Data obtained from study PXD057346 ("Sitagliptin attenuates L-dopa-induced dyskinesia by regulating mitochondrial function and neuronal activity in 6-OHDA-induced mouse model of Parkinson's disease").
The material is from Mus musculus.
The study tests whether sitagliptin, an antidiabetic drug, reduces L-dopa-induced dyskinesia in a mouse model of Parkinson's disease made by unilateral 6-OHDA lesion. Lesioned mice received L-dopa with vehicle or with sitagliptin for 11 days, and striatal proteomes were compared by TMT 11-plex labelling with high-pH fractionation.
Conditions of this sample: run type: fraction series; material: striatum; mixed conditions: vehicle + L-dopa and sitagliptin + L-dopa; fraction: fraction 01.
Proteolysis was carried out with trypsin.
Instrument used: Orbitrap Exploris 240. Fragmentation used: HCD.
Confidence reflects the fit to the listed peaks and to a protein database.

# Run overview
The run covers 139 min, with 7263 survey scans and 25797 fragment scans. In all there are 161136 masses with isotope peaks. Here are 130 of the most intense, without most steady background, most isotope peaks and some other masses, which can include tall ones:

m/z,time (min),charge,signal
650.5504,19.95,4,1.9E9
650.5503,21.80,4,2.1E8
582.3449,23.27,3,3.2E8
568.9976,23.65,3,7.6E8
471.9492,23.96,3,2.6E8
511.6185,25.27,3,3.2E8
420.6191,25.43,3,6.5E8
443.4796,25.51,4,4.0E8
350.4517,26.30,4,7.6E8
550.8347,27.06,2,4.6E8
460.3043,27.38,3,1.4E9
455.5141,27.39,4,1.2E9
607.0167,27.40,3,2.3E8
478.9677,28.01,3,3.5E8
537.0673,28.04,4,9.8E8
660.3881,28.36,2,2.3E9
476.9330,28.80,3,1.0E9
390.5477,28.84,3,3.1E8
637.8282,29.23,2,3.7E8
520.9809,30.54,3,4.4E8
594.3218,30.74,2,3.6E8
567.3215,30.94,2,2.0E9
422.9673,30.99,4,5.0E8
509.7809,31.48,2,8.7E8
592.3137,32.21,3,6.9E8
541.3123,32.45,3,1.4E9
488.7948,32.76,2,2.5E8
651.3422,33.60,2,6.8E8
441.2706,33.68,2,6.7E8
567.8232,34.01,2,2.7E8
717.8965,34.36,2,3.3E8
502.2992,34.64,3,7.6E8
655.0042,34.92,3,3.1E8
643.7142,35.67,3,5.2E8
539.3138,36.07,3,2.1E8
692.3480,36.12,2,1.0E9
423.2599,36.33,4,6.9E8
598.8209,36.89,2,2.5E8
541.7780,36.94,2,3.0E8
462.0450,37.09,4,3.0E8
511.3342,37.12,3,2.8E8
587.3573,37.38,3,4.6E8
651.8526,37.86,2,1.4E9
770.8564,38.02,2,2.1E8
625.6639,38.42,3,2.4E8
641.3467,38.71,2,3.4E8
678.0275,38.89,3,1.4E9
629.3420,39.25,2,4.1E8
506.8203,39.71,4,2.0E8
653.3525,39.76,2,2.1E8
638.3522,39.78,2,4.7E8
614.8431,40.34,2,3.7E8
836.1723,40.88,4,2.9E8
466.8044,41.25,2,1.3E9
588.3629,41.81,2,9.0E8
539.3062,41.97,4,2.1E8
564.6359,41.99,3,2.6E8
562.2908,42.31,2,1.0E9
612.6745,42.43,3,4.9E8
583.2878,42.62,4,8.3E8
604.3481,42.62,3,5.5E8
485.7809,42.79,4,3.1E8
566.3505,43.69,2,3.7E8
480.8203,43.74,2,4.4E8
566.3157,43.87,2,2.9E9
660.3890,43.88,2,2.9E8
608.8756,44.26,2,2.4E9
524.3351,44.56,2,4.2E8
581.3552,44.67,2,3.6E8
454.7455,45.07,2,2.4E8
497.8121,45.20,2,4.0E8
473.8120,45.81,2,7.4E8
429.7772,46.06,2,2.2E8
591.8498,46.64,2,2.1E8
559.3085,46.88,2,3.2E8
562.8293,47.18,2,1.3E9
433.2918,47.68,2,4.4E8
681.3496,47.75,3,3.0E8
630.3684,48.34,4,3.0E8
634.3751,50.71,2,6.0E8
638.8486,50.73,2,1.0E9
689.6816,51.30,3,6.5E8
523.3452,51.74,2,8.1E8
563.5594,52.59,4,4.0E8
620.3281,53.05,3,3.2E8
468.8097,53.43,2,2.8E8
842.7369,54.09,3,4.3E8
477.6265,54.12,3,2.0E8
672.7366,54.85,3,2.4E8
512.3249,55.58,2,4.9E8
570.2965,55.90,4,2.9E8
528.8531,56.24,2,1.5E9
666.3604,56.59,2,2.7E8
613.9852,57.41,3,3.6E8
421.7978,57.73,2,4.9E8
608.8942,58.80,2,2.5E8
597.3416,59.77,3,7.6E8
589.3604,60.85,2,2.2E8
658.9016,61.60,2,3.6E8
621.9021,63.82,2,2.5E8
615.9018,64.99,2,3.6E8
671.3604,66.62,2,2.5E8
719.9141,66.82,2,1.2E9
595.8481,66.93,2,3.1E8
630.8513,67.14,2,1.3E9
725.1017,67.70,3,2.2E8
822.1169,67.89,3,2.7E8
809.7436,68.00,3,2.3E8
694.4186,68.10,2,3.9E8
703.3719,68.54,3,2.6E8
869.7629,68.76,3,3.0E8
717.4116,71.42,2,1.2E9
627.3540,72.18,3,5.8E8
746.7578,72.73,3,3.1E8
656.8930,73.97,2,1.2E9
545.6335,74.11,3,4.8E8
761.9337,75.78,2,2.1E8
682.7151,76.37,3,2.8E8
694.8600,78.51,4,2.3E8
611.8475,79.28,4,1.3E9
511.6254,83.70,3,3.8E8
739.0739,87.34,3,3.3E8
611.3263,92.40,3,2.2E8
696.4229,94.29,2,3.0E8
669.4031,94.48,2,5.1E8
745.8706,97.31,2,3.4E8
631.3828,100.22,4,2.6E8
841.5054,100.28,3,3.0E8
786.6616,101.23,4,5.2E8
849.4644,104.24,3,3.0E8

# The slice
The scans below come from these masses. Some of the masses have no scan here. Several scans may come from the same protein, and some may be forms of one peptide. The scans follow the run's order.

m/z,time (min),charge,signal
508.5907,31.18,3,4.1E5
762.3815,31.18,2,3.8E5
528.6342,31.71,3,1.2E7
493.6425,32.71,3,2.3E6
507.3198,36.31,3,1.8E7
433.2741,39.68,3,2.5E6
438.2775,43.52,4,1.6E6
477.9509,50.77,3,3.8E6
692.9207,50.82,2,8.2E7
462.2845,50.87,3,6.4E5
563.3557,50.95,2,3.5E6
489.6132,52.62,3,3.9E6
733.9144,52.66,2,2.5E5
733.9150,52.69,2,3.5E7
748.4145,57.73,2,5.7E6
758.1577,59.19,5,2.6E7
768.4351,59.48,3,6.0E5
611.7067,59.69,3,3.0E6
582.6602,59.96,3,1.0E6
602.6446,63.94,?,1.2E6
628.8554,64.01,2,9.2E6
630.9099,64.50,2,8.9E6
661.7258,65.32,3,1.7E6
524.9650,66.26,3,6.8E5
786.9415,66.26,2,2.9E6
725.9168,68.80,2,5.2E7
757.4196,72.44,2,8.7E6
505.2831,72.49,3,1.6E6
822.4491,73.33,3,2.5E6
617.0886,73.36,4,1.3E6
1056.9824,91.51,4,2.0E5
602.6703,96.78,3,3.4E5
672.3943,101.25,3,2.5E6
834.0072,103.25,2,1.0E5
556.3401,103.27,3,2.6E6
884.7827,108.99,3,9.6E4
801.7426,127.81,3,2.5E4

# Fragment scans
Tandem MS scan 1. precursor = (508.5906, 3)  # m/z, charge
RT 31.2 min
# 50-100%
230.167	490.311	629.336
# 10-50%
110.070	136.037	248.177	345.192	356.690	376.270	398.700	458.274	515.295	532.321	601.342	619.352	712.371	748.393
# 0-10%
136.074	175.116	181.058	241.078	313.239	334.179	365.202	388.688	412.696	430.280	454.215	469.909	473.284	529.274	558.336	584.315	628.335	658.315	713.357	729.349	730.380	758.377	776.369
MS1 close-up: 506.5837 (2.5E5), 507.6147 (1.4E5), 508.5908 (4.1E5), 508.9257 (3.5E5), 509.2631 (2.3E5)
Call: [+229.1629]-DLGNM[+15.9949]EENK[+229.1629]
P(correct): 99%
Peak assignments: [(230.167, "tag ion"), (345.192, "b1"), (376.270, "y1"), (430.280, "a2"), (458.274, "b2"), (473.284, "y2-NH3"), (490.311, "y2"), (515.295, "b3"), (601.342, "y3-H2O"), (619.352, "y3"), (629.336, "b4"), (712.371, "b5-CH4SO"), (730.380, "y4-H2O"), (748.393, "y4"), (776.369, "b5")]

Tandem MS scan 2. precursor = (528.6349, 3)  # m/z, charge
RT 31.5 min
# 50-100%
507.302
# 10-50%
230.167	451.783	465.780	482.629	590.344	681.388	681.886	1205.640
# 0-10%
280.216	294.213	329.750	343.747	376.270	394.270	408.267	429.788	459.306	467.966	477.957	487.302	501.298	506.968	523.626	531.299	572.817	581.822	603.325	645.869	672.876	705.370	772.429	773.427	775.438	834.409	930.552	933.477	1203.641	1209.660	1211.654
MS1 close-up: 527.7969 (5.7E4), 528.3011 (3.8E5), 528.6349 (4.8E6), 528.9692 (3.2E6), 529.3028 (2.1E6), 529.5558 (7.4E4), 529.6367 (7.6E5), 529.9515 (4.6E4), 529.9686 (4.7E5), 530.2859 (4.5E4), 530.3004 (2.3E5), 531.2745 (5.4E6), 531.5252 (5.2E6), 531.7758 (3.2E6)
Call: [+229.1629]-K[+229.1629]VEDM[+15.9949]MK[+229.1629]
P(correct): 60%
Other contenders: [+229.1629]-K[+229.1629]VEDMM[+15.9949]K[+229.1629] (prob. 20%); [+229.1629]-K[+229.1629]EVDM[+15.9949]MK[+229.1629] (prob. 5%)
Peak assignments for the first candidate: [(230.167, "tag ion"), (294.213, "b1++"), (343.747, "b2++"), (376.270, "y1"), (408.267, "b3++"), (465.780, "b4++"), (507.302, "prec-CH4SO+++"), (590.344, "y3-CH4SO"), (705.370, "y4-CH4SO"), (834.409, "y5-CH4SO"), (930.552, "b4"), (933.477, "y6-CH4SO")]

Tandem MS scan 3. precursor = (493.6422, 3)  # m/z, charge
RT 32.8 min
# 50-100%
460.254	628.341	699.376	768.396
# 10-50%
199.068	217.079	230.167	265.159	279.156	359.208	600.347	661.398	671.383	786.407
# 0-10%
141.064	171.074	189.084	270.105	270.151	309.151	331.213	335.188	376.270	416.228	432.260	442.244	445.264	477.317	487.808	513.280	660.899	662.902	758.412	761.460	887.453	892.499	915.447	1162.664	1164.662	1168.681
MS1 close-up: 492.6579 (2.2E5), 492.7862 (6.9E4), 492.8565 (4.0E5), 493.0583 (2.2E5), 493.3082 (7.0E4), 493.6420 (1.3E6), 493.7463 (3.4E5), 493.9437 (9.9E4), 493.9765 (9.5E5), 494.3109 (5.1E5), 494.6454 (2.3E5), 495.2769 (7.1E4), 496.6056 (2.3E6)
Call: [+229.1629]-K[+229.1629]MGNITK[+229.1629]
P(correct): 90%
Peak assignments: [(230.167, "tag ion"), (376.270, "y1"), (445.264, "b4++"), (477.317, "y2"), (761.460, "y5"), (892.499, "y6")]

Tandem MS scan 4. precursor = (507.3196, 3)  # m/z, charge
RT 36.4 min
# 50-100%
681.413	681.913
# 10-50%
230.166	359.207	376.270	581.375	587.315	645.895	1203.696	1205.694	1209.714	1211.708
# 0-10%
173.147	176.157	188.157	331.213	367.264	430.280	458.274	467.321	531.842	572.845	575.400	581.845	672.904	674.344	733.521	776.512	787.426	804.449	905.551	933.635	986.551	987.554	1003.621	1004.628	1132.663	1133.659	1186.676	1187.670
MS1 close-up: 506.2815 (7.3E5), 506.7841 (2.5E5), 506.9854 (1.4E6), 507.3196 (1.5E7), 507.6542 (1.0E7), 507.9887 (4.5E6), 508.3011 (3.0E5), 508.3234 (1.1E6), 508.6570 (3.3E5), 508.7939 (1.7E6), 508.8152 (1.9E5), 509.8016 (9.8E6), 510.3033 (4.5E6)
Call: [+229.1629]-EVESLK[+229.1629]K[+229.1629]
P(correct): 99%
Peak assignments: [(230.166, "tag ion"), (331.213, "a1"), (359.207, "b1"), (367.264, "y2++"), (376.270, "y1"), (430.280, "a2"), (458.274, "b2"), (467.321, "y4++"), (531.842, "y5++"), (572.845, "b6++"), (581.375, "y6++"), (587.315, "b3"), (674.344, "b4"), (733.521, "y2"), (787.426, "b5"), (933.635, "y4")]

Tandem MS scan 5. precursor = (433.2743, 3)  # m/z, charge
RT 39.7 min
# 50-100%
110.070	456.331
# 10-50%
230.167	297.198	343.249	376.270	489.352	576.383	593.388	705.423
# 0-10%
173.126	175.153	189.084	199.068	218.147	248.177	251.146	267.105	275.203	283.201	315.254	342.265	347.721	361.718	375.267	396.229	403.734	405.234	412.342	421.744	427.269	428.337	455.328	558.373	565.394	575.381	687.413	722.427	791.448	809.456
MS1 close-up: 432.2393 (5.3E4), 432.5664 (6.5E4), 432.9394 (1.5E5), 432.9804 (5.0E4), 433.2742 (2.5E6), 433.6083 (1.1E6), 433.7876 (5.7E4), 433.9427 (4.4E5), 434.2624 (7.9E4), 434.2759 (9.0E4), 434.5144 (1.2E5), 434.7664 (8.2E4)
Call: [+229.1629]-ILHESIK[+229.1629]
P(correct): 99%
Peak assignments: [(110.070, "imm(H)"), (230.167, "tag ion"), (251.146, "internal LH"), (267.105, "internal HE"), (297.198, "b3++"), (315.254, "a1"), (343.249, "b1"), (361.718, "b4++"), (376.270, "y1"), (396.229, "b5-H2O++"), (405.234, "b5++"), (421.744, "y5++"), (427.269, "prec-H2O+++"), (428.337, "a2"), (456.331, "b2"), (489.352, "y2"), (558.373, "y3-H2O"), (565.394, "a3"), (575.381, "b3-H2O"), (576.383, "y3"), (593.388, "b3"), (687.413, "y4-H2O"), (705.423, "y4"), (722.427, "b4"), (791.448, "b5-H2O"), (809.456, "b5")]

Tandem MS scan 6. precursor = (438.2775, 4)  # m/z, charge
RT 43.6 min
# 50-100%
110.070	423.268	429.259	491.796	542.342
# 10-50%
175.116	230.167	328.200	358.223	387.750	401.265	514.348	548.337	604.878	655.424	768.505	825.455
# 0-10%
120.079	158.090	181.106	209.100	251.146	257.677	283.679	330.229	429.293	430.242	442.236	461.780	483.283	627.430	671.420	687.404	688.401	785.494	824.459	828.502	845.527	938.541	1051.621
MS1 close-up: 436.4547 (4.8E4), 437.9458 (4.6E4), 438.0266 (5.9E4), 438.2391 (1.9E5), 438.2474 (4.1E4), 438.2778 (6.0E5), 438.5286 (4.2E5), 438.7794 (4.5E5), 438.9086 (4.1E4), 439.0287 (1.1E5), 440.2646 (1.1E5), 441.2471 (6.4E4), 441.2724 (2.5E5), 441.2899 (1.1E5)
Call: [+229.1629]-QAILLHAK[+229.1629]LER
P(correct): 99%
Peak assignments: [(110.070, "imm(H)"), (158.090, "y1-NH3"), (175.116, "y1"), (181.106, "internal HA-CO"), (209.100, "internal HA"), (230.167, "tag ion"), (251.146, "internal LH"), (328.200, "y6+++"), (330.229, "a1"), (358.223, "b1"), (387.750, "y4++"), (401.265, "a2"), (423.268, "y5++"), (429.259, "b2"), (429.293, "internal AK[+229.1629]"), (483.283, "y6-NH3++"), (491.796, "y6++"), (514.348, "a3"), (542.342, "b3"), (548.337, "y7++"), (604.878, "y8++"), (627.430, "a4"), (655.424, "b4"), (671.420, "internal AK[+229.1629]LE"), (768.505, "b5"), (828.502, "y5-NH3"), (845.527, "y5")]

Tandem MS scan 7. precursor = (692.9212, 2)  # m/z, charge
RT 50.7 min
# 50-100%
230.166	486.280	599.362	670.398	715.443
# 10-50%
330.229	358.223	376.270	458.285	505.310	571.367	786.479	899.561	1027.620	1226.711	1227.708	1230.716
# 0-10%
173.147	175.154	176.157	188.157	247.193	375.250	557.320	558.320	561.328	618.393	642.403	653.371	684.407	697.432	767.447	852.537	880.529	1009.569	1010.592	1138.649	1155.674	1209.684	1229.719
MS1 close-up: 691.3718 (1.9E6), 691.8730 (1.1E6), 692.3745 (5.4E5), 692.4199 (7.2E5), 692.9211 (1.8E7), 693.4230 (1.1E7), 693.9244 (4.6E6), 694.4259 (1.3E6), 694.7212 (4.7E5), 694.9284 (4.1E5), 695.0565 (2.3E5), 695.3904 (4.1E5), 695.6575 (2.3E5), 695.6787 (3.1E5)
Call: [+229.1629]-QQLAPLEK[+229.1629]
P(correct): 99%
Peak assignments: [(230.166, "tag ion"), (330.229, "a1"), (358.223, "b1"), (376.270, "y1"), (458.285, "a2"), (486.280, "b2"), (505.310, "y2"), (571.367, "a3"), (599.362, "b3"), (618.393, "y3"), (642.403, "a4"), (653.371, "b4-NH3"), (670.398, "b4"), (684.407, "prec-NH3++"), (697.432, "y4-H2O"), (715.443, "y4"), (767.447, "b5"), (786.479, "y5"), (852.537, "a6"), (880.529, "b6"), (899.561, "y6"), (1009.569, "b7"), (1010.592, "y7-NH3"), (1027.620, "y7")]

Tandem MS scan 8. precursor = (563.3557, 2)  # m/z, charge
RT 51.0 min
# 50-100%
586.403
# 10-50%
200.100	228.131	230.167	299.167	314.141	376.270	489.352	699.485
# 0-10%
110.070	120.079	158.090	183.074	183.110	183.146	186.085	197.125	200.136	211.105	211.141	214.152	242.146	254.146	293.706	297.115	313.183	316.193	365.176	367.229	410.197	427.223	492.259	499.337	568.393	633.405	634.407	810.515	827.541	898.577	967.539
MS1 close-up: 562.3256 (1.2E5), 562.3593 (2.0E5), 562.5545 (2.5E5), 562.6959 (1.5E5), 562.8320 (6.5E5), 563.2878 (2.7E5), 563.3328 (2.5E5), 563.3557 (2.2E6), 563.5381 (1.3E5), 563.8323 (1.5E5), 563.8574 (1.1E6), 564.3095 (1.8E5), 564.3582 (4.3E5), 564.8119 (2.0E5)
Call: INAQLPLK[+229.1629]
P(correct): 99%
Peak assignments: [(158.090, "internal NA-CO"), (183.146, "internal LP-CO"), (186.085, "internal NA"), (200.100, "internal AQ"), (200.136, "a2"), (211.105, "b2-NH3"), (211.141, "internal LP"), (214.152, "internal QL-CO"), (228.131, "b2"), (230.167, "tag ion"), (242.146, "internal QL"), (299.167, "b3"), (313.183, "internal AQL"), (314.141, "internal NAQ"), (376.270, "y1"), (410.197, "b4-NH3"), (427.223, "b4"), (489.352, "y2"), (568.393, "y3-H2O"), (586.403, "y3"), (699.485, "y4"), (810.515, "y5-NH3"), (827.541, "y5"), (898.577, "y6")]

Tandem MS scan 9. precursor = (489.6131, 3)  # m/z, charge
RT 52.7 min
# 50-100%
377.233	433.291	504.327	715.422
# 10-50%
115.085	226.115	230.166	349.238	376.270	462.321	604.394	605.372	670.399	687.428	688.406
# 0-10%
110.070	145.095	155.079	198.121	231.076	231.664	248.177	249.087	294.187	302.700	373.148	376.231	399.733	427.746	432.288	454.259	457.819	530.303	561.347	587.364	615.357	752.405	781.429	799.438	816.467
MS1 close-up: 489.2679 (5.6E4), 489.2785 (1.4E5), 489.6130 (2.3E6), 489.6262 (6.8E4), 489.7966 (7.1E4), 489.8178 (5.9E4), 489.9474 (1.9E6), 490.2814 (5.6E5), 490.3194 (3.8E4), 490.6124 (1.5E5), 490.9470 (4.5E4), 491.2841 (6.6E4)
Call: [+229.1629]-FIPQM[+15.9949]TAGK[+229.1629]
P(correct): 99%
Peak assignments: [(198.121, "internal PQ-CO"), (226.115, "internal PQ"), (230.166, "tag ion"), (231.076, "internal M[+15.9949]T-H2O"), (249.087, "internal M[+15.9949]T"), (294.187, "y4-H2O++"), (349.238, "a1"), (373.148, "internal PQM[+15.9949]"), (376.270, "y1"), (377.233, "b1"), (433.291, "y2"), (462.321, "a2"), (504.327, "y3"), (587.364, "b3"), (605.372, "y4"), (687.428, "a4"), (688.406, "y5-CH4SO"), (715.422, "b4"), (752.405, "y5"), (816.467, "y6-CH4SO")]

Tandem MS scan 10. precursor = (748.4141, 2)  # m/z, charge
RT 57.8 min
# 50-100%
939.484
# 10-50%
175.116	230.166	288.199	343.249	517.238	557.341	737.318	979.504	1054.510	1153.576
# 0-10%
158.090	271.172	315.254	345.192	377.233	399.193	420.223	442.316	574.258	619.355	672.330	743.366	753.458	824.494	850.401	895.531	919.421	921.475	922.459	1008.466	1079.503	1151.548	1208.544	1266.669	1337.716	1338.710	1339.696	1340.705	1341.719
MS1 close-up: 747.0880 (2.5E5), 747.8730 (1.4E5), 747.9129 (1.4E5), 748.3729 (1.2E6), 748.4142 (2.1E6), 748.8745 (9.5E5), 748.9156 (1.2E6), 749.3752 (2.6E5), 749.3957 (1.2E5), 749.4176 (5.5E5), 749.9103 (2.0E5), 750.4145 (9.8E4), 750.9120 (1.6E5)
Call: [+229.1629]-LVDPVAAAGGPGSR
P(correct): 99%
Peak assignments: [(158.090, "y1-NH3"), (175.116, "y1"), (230.166, "tag ion"), (315.254, "a1"), (343.249, "b1"), (399.193, "y4-NH3"), (442.316, "b2"), (557.341, "b3"), (672.330, "y8"), (743.366, "y9"), (753.458, "b5"), (824.494, "b6"), (895.531, "b7"), (921.475, "y11-H2O"), (922.459, "y11-NH3"), (939.484, "y11"), (1054.510, "y12"), (1153.576, "y13")]

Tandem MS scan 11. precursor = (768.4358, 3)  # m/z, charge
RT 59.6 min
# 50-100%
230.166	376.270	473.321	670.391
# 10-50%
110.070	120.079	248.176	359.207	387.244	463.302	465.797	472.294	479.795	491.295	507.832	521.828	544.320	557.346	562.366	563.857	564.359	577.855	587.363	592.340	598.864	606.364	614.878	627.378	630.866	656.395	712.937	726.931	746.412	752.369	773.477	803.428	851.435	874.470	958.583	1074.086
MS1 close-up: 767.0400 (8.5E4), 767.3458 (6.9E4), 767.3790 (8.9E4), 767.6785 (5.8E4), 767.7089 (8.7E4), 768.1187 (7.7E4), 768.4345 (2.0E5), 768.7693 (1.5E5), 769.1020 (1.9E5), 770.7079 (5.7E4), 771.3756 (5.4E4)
Call: [+229.1629]-ELK[+229.1629]EPVGQIVC[+57.0215]TDK[+229.1629]
P(correct): 99%
Peak assignments: [(230.166, "tag ion"), (359.207, "b1"), (376.270, "y1"), (472.294, "b2"), (479.795, "b4++"), (491.295, "y2"), (577.855, "b6++"), (592.340, "y3"), (606.364, "b7++"), (670.391, "b8++"), (726.931, "b9++"), (752.369, "y4"), (851.435, "y5"), (958.583, "b4")]

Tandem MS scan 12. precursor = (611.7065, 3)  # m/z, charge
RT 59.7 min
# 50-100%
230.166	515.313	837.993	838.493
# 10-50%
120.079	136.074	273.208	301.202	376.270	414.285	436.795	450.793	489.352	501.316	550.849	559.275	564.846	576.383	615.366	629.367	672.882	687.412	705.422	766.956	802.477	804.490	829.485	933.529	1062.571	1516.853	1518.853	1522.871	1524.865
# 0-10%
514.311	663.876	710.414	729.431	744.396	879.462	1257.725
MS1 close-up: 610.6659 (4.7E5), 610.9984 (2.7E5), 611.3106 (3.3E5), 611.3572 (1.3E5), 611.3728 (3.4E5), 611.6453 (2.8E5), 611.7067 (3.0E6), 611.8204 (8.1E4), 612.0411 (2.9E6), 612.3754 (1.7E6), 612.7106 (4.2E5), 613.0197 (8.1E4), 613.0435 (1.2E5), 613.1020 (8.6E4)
Call: [+229.1629]-ALK[+229.1629]EEVESLK[+229.1629]
P(correct): 99%
Peak assignments: [(230.166, "tag ion"), (273.208, "a1"), (301.202, "b1"), (376.270, "y1"), (414.285, "b2"), (450.793, "b4++"), (489.352, "y2"), (515.313, "b5++"), (564.846, "b6++"), (576.383, "y3"), (629.367, "b7++"), (663.876, "b8-H2O++"), (672.882, "b8++"), (687.412, "y4-H2O"), (705.422, "y4"), (710.414, "y8++"), (766.956, "y9++"), (804.490, "y5"), (933.529, "y6"), (1062.571, "y7"), (1257.725, "b7")]

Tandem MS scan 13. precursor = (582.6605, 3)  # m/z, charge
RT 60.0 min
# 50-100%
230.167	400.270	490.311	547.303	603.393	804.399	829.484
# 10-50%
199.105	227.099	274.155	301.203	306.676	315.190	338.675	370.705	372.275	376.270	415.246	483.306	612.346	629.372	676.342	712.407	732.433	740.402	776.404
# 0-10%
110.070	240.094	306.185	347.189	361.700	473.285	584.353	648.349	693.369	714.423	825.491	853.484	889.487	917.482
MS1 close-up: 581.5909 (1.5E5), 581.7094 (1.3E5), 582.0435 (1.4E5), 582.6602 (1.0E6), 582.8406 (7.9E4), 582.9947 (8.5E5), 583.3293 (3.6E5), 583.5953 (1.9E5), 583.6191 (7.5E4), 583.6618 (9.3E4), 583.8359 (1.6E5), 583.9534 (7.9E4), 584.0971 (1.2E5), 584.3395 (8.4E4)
Call: [+229.1629]-AVM[+15.9949]EQIPEINK[+229.1629]
P(correct): 99%
Peak assignments: [(199.105, "internal PE-CO"), (227.099, "internal PE"), (230.167, "tag ion"), (301.203, "b1"), (372.275, "a2"), (376.270, "y1"), (400.270, "b2"), (415.246, "y5++"), (473.285, "y2-NH3"), (483.306, "b3-CH4SO"), (490.311, "y2"), (547.303, "b3"), (603.393, "y3"), (612.346, "b4-CH4SO"), (648.349, "a4"), (676.342, "b4"), (714.423, "y4-H2O"), (732.433, "y4"), (740.402, "b5-CH4SO"), (776.404, "a5"), (804.399, "b5"), (829.484, "y5"), (853.484, "b6-CH4SO"), (889.487, "a6"), (917.482, "b6")]

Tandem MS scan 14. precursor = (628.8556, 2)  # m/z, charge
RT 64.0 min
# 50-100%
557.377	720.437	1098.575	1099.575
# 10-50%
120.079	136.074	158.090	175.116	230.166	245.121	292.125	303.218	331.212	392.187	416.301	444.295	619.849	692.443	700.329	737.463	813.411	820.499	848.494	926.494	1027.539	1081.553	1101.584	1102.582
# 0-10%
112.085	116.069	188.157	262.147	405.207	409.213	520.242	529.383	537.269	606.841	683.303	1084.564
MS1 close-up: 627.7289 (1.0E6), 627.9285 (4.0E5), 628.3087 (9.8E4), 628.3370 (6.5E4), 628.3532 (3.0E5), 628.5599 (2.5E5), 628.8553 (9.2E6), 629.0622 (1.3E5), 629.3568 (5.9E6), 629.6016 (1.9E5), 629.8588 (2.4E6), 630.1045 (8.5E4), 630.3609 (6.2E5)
Call: [+229.1629]-TILYQFSR
P(correct): 99%
Peak assignments: [(112.085, "imm(R-NH3)"), (120.079, "imm(F)"), (136.074, "imm(Y)"), (158.090, "y1-NH3"), (175.116, "y1"), (230.166, "tag ion"), (245.121, "y2-NH3"), (262.147, "y2"), (292.125, "internal YQ"), (303.218, "a1"), (331.212, "b1"), (392.187, "y3-NH3"), (405.207, "internal LYQ"), (409.213, "y3"), (416.301, "a2"), (444.295, "b2"), (520.242, "y4-NH3"), (529.383, "a3"), (537.269, "y4"), (557.377, "b3"), (619.849, "prec-H2O++"), (683.303, "y5-NH3"), (692.443, "a4"), (700.329, "y5"), (720.437, "b4"), (813.411, "y6"), (820.499, "a5"), (848.494, "b5"), (926.494, "y7")]

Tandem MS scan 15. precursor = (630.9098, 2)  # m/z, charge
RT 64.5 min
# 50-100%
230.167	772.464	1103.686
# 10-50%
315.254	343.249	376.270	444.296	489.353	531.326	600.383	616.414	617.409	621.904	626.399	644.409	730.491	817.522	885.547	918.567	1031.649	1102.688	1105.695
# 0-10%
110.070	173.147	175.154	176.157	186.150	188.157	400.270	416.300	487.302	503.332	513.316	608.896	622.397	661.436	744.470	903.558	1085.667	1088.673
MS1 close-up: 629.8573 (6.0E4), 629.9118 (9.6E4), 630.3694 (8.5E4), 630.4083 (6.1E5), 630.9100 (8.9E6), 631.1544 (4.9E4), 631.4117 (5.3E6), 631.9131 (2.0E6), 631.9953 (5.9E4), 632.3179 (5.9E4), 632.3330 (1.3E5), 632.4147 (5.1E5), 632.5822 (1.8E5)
Call: [+229.1629]-LTSIQLK[+229.1629]
P(correct): 99%
Peak assignments: [(230.167, "tag ion"), (315.254, "a1"), (343.249, "b1"), (376.270, "y1"), (416.300, "a2"), (444.296, "b2"), (489.353, "y2"), (503.332, "a3"), (513.316, "b3-H2O"), (531.326, "b3"), (600.383, "y3-NH3"), (616.414, "a4"), (617.409, "y3"), (621.904, "prec-H2O++"), (622.397, "prec-NH3++"), (626.399, "b4-H2O"), (644.409, "b4"), (730.491, "y4"), (744.470, "a5"), (772.464, "b5"), (817.522, "y5"), (885.547, "b6"), (918.567, "y6")]

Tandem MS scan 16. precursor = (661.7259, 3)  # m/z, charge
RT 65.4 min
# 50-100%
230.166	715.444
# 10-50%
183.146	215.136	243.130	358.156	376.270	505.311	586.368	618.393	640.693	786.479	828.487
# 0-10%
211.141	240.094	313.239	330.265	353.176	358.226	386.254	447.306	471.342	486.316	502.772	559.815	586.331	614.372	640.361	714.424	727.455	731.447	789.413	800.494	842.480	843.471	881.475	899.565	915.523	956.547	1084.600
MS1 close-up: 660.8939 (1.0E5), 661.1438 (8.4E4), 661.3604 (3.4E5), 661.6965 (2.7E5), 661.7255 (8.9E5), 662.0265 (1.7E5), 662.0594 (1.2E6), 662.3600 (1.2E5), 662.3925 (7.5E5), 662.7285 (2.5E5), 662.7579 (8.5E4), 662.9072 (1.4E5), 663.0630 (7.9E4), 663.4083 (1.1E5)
Relative to scan 7, the neutral mass is about 598.33 Da heavier. The peaks in common include scan 7's y1, y2, y3, y4, y5 and y6. Moved by the same mass: that scan's b1 to 956.547 (b6 here), b2 to 1084.600 (b7 here).
Call: LEDLK[+229.1629]QQLAPLEK[+229.1629]
P(correct): 99%
Peak assignments: [(183.146, "internal PL-CO"), (211.141, "internal PL"), (215.136, "a2"), (230.166, "tag ion"), (243.130, "b2"), (358.156, "b3"), (358.226, "y4++"), (376.270, "y1"), (471.342, "internal LK[+229.1629]"), (486.316, "internal K[+229.1629]Q"), (505.311, "y2"), (586.368, "internal DLK[+229.1629]"), (614.372, "internal K[+229.1629]QQ"), (618.393, "y3"), (714.424, "internal DLK[+229.1629]Q"), (715.444, "y4"), (727.455, "internal LK[+229.1629]QQ"), (786.479, "y5"), (800.494, "a5"), (828.487, "b5"), (899.565, "y6"), (956.547, "b6"), (1084.600, "b7")]

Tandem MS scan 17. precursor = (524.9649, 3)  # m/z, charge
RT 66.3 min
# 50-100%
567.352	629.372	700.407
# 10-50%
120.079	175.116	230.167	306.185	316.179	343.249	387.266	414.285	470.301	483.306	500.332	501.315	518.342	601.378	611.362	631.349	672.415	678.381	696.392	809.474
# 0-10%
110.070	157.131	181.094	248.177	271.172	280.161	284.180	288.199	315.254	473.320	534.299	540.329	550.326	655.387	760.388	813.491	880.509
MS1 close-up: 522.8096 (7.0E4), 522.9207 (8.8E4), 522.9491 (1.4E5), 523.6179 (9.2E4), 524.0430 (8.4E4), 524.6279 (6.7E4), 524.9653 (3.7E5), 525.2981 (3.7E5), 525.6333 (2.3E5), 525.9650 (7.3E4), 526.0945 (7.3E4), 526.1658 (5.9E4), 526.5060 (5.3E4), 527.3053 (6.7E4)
Call: [+229.1629]-LASQALEPM[+15.9949]VLR
P(correct): 99%
Peak assignments: [(175.116, "y1"), (230.167, "tag ion"), (271.172, "y2-NH3"), (284.180, "y5-CH4SO++"), (288.199, "y2"), (315.254, "a1"), (316.179, "y5++"), (343.249, "b1"), (387.266, "y3"), (414.285, "b2"), (470.301, "y4-CH4SO"), (473.320, "a3"), (483.306, "b3-H2O"), (501.315, "b3"), (534.299, "y4"), (567.352, "y5-CH4SO"), (601.378, "a4"), (611.362, "b4-H2O"), (629.372, "b4"), (631.349, "y5"), (672.415, "a5"), (696.392, "y6-CH4SO"), (700.407, "b5"), (760.388, "y6"), (809.474, "y7-CH4SO"), (813.491, "b6"), (880.509, "y8-CH4SO")]

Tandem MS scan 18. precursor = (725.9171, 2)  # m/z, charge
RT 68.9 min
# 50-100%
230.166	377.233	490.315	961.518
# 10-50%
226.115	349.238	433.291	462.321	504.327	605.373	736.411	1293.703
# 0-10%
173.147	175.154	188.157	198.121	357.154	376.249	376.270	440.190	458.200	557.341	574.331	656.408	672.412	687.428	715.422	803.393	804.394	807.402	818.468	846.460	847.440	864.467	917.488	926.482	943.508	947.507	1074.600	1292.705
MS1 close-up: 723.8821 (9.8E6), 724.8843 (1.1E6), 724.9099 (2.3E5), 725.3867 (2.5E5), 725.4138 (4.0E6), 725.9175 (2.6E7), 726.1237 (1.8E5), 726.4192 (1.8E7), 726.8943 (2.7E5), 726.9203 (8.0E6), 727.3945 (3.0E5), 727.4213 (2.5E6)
Relative to scan 9, this peptide measures about 16.00 Da lighter. Shared peaks include that scan's b1, b4, y1, y2, y3 and y4. Moved by the same mass: that scan's y5 to 736.411.
Call: [+229.1629]-FIPQMTAGK[+229.1629]
P(correct): 99%
Peak assignments: [(198.121, "internal PQ-CO"), (226.115, "internal PQ"), (230.166, "tag ion"), (349.238, "a1"), (357.154, "internal PQM"), (376.270, "y1"), (377.233, "b1"), (433.291, "y2"), (458.200, "internal PQMT"), (462.321, "a2"), (490.315, "b2"), (504.327, "y3"), (605.373, "y4"), (687.428, "a4"), (715.422, "b4"), (736.411, "y5"), (818.468, "a5"), (846.460, "b5"), (847.440, "y6-NH3"), (864.467, "y6"), (943.508, "y7-H2O"), (947.507, "b6"), (961.518, "y7"), (1074.600, "y8")]

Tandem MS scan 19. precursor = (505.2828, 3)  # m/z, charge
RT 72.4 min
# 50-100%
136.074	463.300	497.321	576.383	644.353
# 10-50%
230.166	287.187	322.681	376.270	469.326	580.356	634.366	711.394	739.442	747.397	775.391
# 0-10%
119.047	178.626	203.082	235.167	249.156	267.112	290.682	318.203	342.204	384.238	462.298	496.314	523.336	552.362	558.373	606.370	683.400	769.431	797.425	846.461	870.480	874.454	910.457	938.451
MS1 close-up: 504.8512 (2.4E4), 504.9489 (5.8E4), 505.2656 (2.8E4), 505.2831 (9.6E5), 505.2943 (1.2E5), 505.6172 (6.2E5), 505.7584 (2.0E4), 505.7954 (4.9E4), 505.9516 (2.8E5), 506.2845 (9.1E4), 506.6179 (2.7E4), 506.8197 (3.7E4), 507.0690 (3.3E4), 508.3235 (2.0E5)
Call: [+229.1629]-GPLM[+15.9949]MYISK[+229.1629]
P(correct): 99%
Peak assignments: [(136.074, "imm(Y)"), (230.166, "tag ion"), (287.187, "b1"), (376.270, "y1"), (384.238, "b2"), (463.300, "y2"), (469.326, "a3"), (497.321, "b3"), (558.373, "y3-H2O"), (576.383, "y3"), (580.356, "b4-CH4SO"), (644.353, "b4"), (711.394, "b5-CH4SO"), (739.442, "y4"), (747.397, "a5"), (775.391, "b5"), (870.480, "y5"), (874.454, "b6-CH4SO"), (910.457, "a6"), (938.451, "b6")]

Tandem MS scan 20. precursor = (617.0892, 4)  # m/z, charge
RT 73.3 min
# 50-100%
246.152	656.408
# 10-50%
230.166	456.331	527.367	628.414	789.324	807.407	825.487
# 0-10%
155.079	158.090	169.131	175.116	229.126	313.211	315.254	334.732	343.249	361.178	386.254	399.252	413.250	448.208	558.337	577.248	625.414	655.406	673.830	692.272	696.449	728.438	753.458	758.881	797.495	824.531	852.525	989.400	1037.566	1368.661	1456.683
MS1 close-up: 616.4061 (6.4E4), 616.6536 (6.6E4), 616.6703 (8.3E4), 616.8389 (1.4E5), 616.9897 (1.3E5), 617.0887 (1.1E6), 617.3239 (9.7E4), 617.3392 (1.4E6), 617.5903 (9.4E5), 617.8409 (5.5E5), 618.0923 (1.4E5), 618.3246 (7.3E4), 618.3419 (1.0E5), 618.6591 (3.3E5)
Call: [+229.1629]-LLAEPVPGIK[+229.1629]AEPDESN[+0.9840]AR
P(correct): 99%
Peak assignments: [(155.079, "internal PG"), (158.090, "y1-NH3"), (175.116, "y1"), (229.126, "y2-NH3"), (230.166, "tag ion"), (246.152, "y2"), (315.254, "a1"), (343.249, "b1"), (361.178, "y3"), (448.208, "y4"), (456.331, "b2"), (527.367, "b3"), (558.337, "internal K[+229.1629]AE"), (577.248, "y5"), (625.414, "internal PGIK[+229.1629]"), (628.414, "a4"), (656.408, "b4"), (673.830, "y10++"), (692.272, "y6"), (696.449, "internal PGIK[+229.1629]A"), (753.458, "b5"), (758.881, "y12++"), (789.324, "y7"), (807.407, "y13++"), (824.531, "a6"), (825.487, "internal PGIK[+229.1629]AE"), (852.525, "b6"), (989.400, "y9")]

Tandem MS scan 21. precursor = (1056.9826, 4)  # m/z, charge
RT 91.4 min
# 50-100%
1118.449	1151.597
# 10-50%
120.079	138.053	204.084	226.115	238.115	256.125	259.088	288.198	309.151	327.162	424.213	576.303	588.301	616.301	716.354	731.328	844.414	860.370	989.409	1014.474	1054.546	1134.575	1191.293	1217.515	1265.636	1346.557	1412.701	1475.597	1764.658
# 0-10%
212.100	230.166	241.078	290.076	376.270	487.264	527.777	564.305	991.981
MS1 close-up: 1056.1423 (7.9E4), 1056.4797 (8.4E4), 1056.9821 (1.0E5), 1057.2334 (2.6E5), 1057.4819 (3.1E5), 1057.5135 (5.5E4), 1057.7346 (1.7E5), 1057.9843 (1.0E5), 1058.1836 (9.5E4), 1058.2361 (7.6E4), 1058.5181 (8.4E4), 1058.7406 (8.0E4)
Call: [+229.1629]-GAEEDEEEVEEC[+57.0215]EPQTLPASPASVFNPPLQQPQTSR
P(correct): 90%
Peak assignments: [(120.079, "imm(F)"), (212.100, "internal NP"), (226.115, "internal PQ"), (230.166, "tag ion"), (238.115, "internal PAS-H2O"), (241.078, "internal EE-H2O"), (256.125, "internal PAS"), (259.088, "internal EE"), (290.076, "internal EC[+57.0215]"), (309.151, "internal NPP"), (327.162, "internal PQT"), (424.213, "internal PASPA"), (487.264, "b3"), (527.777, "y9++"), (564.305, "internal PPLQQ"), (576.303, "y10++"), (588.301, "y5"), (616.301, "b4"), (716.354, "y6"), (731.328, "b5"), (844.414, "y7"), (860.370, "b6"), (989.409, "b7"), (1054.546, "y9"), (1118.449, "b8"), (1134.575, "y10-NH3"), (1151.597, "y10"), (1217.515, "b9"), (1265.636, "y11"), (1346.557, "b10"), (1412.701, "y12"), (1475.597, "b11"), (1764.658, "b13")]

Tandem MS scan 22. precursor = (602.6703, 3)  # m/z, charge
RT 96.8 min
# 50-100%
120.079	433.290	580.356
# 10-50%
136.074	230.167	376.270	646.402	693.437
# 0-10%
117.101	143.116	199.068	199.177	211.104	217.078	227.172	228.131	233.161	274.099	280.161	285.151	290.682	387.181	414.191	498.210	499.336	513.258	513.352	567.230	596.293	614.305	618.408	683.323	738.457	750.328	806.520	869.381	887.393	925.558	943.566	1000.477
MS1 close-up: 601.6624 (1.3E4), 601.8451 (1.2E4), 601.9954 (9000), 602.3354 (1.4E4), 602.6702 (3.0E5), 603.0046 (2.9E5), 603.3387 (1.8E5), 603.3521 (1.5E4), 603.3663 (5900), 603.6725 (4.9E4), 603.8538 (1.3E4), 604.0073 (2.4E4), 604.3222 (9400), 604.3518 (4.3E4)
Call: VQGLDTSEGLLLFGK[+229.1629]
P(correct): 99%
Peak assignments: [(120.079, "imm(F)"), (199.068, "internal DT-H2O"), (199.177, "internal LL-CO"), (211.104, "b2-NH3"), (217.078, "internal DT"), (227.172, "internal LL"), (228.131, "b2"), (230.167, "tag ion"), (274.099, "internal SEG"), (285.151, "b3"), (290.682, "y3++"), (376.270, "y1"), (387.181, "internal GLDT"), (414.191, "internal QGLD"), (433.290, "y2"), (513.258, "b5"), (580.356, "y3"), (596.293, "b6-H2O"), (614.305, "b6"), (683.323, "b7-H2O"), (693.437, "y4"), (806.520, "y5"), (869.381, "b9-H2O"), (887.393, "b9"), (1000.477, "b10")]

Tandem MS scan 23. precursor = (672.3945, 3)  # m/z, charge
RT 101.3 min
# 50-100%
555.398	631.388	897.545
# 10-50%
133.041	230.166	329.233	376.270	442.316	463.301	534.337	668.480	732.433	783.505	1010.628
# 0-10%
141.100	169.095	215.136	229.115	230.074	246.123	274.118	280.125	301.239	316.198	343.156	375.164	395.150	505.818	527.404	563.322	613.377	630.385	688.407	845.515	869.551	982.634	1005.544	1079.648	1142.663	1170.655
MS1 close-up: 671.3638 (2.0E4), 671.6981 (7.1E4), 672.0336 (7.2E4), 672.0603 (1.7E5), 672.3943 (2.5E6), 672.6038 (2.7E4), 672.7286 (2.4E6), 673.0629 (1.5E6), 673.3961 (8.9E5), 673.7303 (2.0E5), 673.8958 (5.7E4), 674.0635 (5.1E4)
Call: [+229.1629]-VLIIDNLC[+57.0215]LTPASK[+229.1629]
P(correct): 99%
Peak assignments: [(133.041, "imm(C(cam))"), (141.100, "internal PA-CO"), (169.095, "internal PA"), (215.136, "internal LT"), (229.115, "internal ID"), (230.074, "internal DN"), (230.166, "tag ion"), (246.123, "internal LC[+57.0215]-CO"), (274.118, "internal LC[+57.0215]"), (301.239, "a1"), (316.198, "y4++"), (329.233, "b1"), (343.156, "internal IDN"), (375.164, "internal C[+57.0215]LT"), (376.270, "y1"), (442.316, "b2"), (463.301, "y2"), (527.404, "a3"), (534.337, "y3"), (555.398, "b3"), (613.377, "y4-H2O"), (631.388, "y4"), (668.480, "b4"), (732.433, "y5"), (783.505, "b5"), (845.515, "y6"), (869.551, "a6"), (897.545, "b6"), (982.634, "a7"), (1005.544, "y7"), (1010.628, "b7"), (1142.663, "a8"), (1170.655, "b8")]

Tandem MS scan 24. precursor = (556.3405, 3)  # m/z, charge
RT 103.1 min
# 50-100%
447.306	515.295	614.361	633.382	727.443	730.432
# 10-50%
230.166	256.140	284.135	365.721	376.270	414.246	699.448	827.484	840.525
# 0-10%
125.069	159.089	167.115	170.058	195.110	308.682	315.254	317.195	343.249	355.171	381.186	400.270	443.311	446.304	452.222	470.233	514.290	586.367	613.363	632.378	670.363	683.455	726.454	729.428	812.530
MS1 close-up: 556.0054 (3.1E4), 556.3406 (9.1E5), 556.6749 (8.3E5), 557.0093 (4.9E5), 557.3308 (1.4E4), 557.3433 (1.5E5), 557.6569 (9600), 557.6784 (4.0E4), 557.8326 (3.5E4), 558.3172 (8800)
Call: [+229.1629]-LGDVILPPWAK[+229.1629]
P(correct): 99%
Peak assignments: [(159.089, "imm(W)"), (167.115, "internal PP-CO"), (195.110, "internal PP"), (230.166, "tag ion"), (256.140, "internal PW-CO"), (284.135, "internal PW"), (308.682, "y3-NH3++"), (315.254, "a1"), (317.195, "y3++"), (343.249, "b1"), (355.171, "internal PWA"), (365.721, "y4++"), (376.270, "y1"), (381.186, "internal PPW"), (400.270, "b2"), (414.246, "y5++"), (447.306, "y2"), (452.222, "internal PPWA"), (515.295, "b3"), (586.367, "a4"), (614.361, "b4"), (633.382, "y3"), (699.448, "a5"), (727.443, "b5"), (730.432, "y4"), (812.530, "a6"), (827.484, "y5"), (840.525, "b6")]

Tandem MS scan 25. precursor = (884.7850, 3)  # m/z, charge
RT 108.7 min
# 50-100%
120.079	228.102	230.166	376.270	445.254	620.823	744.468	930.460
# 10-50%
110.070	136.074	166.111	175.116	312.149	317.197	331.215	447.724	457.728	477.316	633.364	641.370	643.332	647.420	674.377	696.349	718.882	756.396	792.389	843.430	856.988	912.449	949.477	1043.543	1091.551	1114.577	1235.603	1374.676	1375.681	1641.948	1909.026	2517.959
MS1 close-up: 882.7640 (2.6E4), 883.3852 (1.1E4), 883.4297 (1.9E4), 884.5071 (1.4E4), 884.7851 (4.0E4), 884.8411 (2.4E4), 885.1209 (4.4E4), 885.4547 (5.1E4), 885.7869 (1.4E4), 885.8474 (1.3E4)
Call: [+229.1629]-SQPVDSSLAFPWTFPFGIDRR
P(correct): 99%
Peak assignments: [(120.079, "imm(F)"), (166.111, "y2++"), (175.116, "y1"), (230.166, "tag ion"), (312.149, "internal PVD"), (317.197, "b1"), (331.215, "y2"), (445.254, "b2"), (641.370, "b4"), (696.349, "y11++"), (756.396, "b5"), (843.430, "b6"), (912.449, "b7-H2O"), (930.460, "b7"), (1043.543, "b8"), (1091.551, "y9-NH3"), (1114.577, "b9"), (1374.676, "y11-NH3")]

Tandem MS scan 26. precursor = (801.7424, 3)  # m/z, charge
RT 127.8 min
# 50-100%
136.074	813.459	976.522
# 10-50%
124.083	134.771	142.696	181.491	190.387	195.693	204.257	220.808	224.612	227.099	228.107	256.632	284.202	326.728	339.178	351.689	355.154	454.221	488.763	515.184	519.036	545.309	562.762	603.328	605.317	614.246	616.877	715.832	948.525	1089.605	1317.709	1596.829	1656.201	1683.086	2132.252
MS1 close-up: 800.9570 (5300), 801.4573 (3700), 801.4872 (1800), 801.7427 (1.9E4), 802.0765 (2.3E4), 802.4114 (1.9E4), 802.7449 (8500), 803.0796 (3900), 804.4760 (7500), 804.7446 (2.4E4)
Call: [+229.1629]-LMEPIYLVEIQC[+57.0215]PEQVVGG
P(correct): 90%
Peak assignments: [(136.074, "imm(Y)"), (227.099, "internal EP"), (355.154, "internal PEQ"), (454.221, "internal PEQV"), (515.184, "internal QC[+57.0215]PE"), (603.328, "b3"), (813.459, "b5"), (948.525, "a6"), (976.522, "b6"), (1089.605, "b7"), (1317.709, "b9")]

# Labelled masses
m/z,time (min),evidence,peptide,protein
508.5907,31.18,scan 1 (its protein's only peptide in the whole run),[+229.1629]-DLGNM[+15.9949]EENK[+229.1629],Alcam (rests on one peptide)
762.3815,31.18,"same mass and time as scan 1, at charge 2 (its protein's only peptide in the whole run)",[+229.1629]-DLGNM[+15.9949]EENK[+229.1629],Alcam (rests on one peptide)
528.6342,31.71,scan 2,[+229.1629]-K[+229.1629]VEDM[+15.9949]MK[+229.1629] (uncertain),"Eef2, if the peptide is right"
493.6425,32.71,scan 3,[+229.1629]-K[+229.1629]MGNITK[+229.1629],Mtnd5
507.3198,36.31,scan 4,[+229.1629]-EVESLK[+229.1629]K[+229.1629],Cttnbp2nl (or a close relative)
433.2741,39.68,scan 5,[+229.1629]-ILHESIK[+229.1629],Ccdc88a
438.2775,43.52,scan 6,[+229.1629]-QAILLHAK[+229.1629]LER,Dcakd
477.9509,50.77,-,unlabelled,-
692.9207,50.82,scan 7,[+229.1629]-QQLAPLEK[+229.1629],Mcu
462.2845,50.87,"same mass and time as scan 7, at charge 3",[+229.1629]-QQLAPLEK[+229.1629],Mcu
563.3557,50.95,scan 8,INAQLPLK[+229.1629],Dcakd
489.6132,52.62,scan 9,[+229.1629]-FIPQM[+15.9949]TAGK[+229.1629],Acadl
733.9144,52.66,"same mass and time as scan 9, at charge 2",[+229.1629]-FIPQM[+15.9949]TAGK[+229.1629],Acadl
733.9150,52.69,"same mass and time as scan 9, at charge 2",[+229.1629]-FIPQM[+15.9949]TAGK[+229.1629],Acadl
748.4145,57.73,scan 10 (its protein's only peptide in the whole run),[+229.1629]-LVDPVAAAGGPGSR,Cd2bp2 (rests on one peptide)
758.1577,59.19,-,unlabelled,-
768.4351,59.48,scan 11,[+229.1629]-ELK[+229.1629]EPVGQIVC[+57.0215]TDK[+229.1629],Wdfy3
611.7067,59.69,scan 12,[+229.1629]-ALK[+229.1629]EEVESLK[+229.1629],Cttnbp2nl
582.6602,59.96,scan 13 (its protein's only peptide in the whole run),[+229.1629]-AVM[+15.9949]EQIPEINK[+229.1629],Xpo5 (rests on one peptide)
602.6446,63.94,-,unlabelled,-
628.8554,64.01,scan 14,[+229.1629]-TILYQFSR,Wdfy3
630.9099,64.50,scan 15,[+229.1629]-LTSIQLK[+229.1629],Ccdc88a
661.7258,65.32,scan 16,LEDLK[+229.1629]QQLAPLEK[+229.1629],Mcu
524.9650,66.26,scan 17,[+229.1629]-LASQALEPM[+15.9949]VLR,Wdfy3
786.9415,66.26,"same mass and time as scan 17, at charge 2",[+229.1629]-LASQALEPM[+15.9949]VLR,Wdfy3
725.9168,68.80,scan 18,[+229.1629]-FIPQMTAGK[+229.1629],Acadl
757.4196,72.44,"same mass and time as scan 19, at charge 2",[+229.1629]-GPLM[+15.9949]MYISK[+229.1629],Eef2
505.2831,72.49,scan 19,[+229.1629]-GPLM[+15.9949]MYISK[+229.1629],Eef2
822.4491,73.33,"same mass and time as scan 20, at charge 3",[+229.1629]-LLAEPVPGIK[+229.1629]AEPDESN[+0.9840]AR,Ube2n
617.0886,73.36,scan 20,[+229.1629]-LLAEPVPGIK[+229.1629]AEPDESN[+0.9840]AR,Ube2n
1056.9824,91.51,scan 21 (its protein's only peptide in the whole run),[+229.1629]-GAEEDEEEVEEC[+57.0215]EPQTLPASPASVFNPPLQQPQTSR,Adra2b (rests on one peptide)
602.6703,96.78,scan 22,VQGLDTSEGLLLFGK[+229.1629],Wdfy3
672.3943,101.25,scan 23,[+229.1629]-VLIIDNLC[+57.0215]LTPASK[+229.1629],Wdfy3
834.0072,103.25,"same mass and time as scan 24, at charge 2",[+229.1629]-LGDVILPPWAK[+229.1629],Wdfy3
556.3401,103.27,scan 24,[+229.1629]-LGDVILPPWAK[+229.1629],Wdfy3
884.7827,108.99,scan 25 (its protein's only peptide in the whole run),[+229.1629]-SQPVDSSLAFPWTFPFGIDRR,Zbtb44 (rests on one peptide)
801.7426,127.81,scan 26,[+229.1629]-LMEPIYLVEIQC[+57.0215]PEQVVGG,Eef2

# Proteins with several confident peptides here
- Scans 4 and 12: 2 peptides of CTTNBP2 N-terminal-like protein (Cttnbp2nl, Q99LJ0). These scans cover residues 262-272 of its 638 residues. 1 of the peptides could also come from a close relative.
- Scans 5 and 15: 2 peptides of Girdin (Ccdc88a, Q5SNZ0). These scans cover residues 591-597 and 1695-1701 of its 1873 residues.
- Scans 6 and 8: 2 peptides of Dephospho-CoA kinase domain-containing protein (Dcakd, Q8BHC4). These scans cover residues 159-166 and 188-198 of its 231 residues.
- Scans 7 and 16: 2 peptides of Calcium uniporter protein, mitochondrial (Mcu, Q3UMR5). These scans cover residues 206-218 of its 350 residues.
- Scans 11, 14, 17, 22, 23 and 24: 6 peptides of WD repeat and FYVE domain-containing protein 3 (Wdfy3, Q6VNB8). These scans cover residues 930-941, 1968-1981, 2098-2105, 2527-2541, 2856-2866 and 2999-3012 of its 3508 residues.
- Scans 19 and 26: 2 peptides of Elongation factor 2 (Eef2, P58252). These scans cover residues 392-400 and 740-758 of its 858 residues. Scan 2 may belong here too.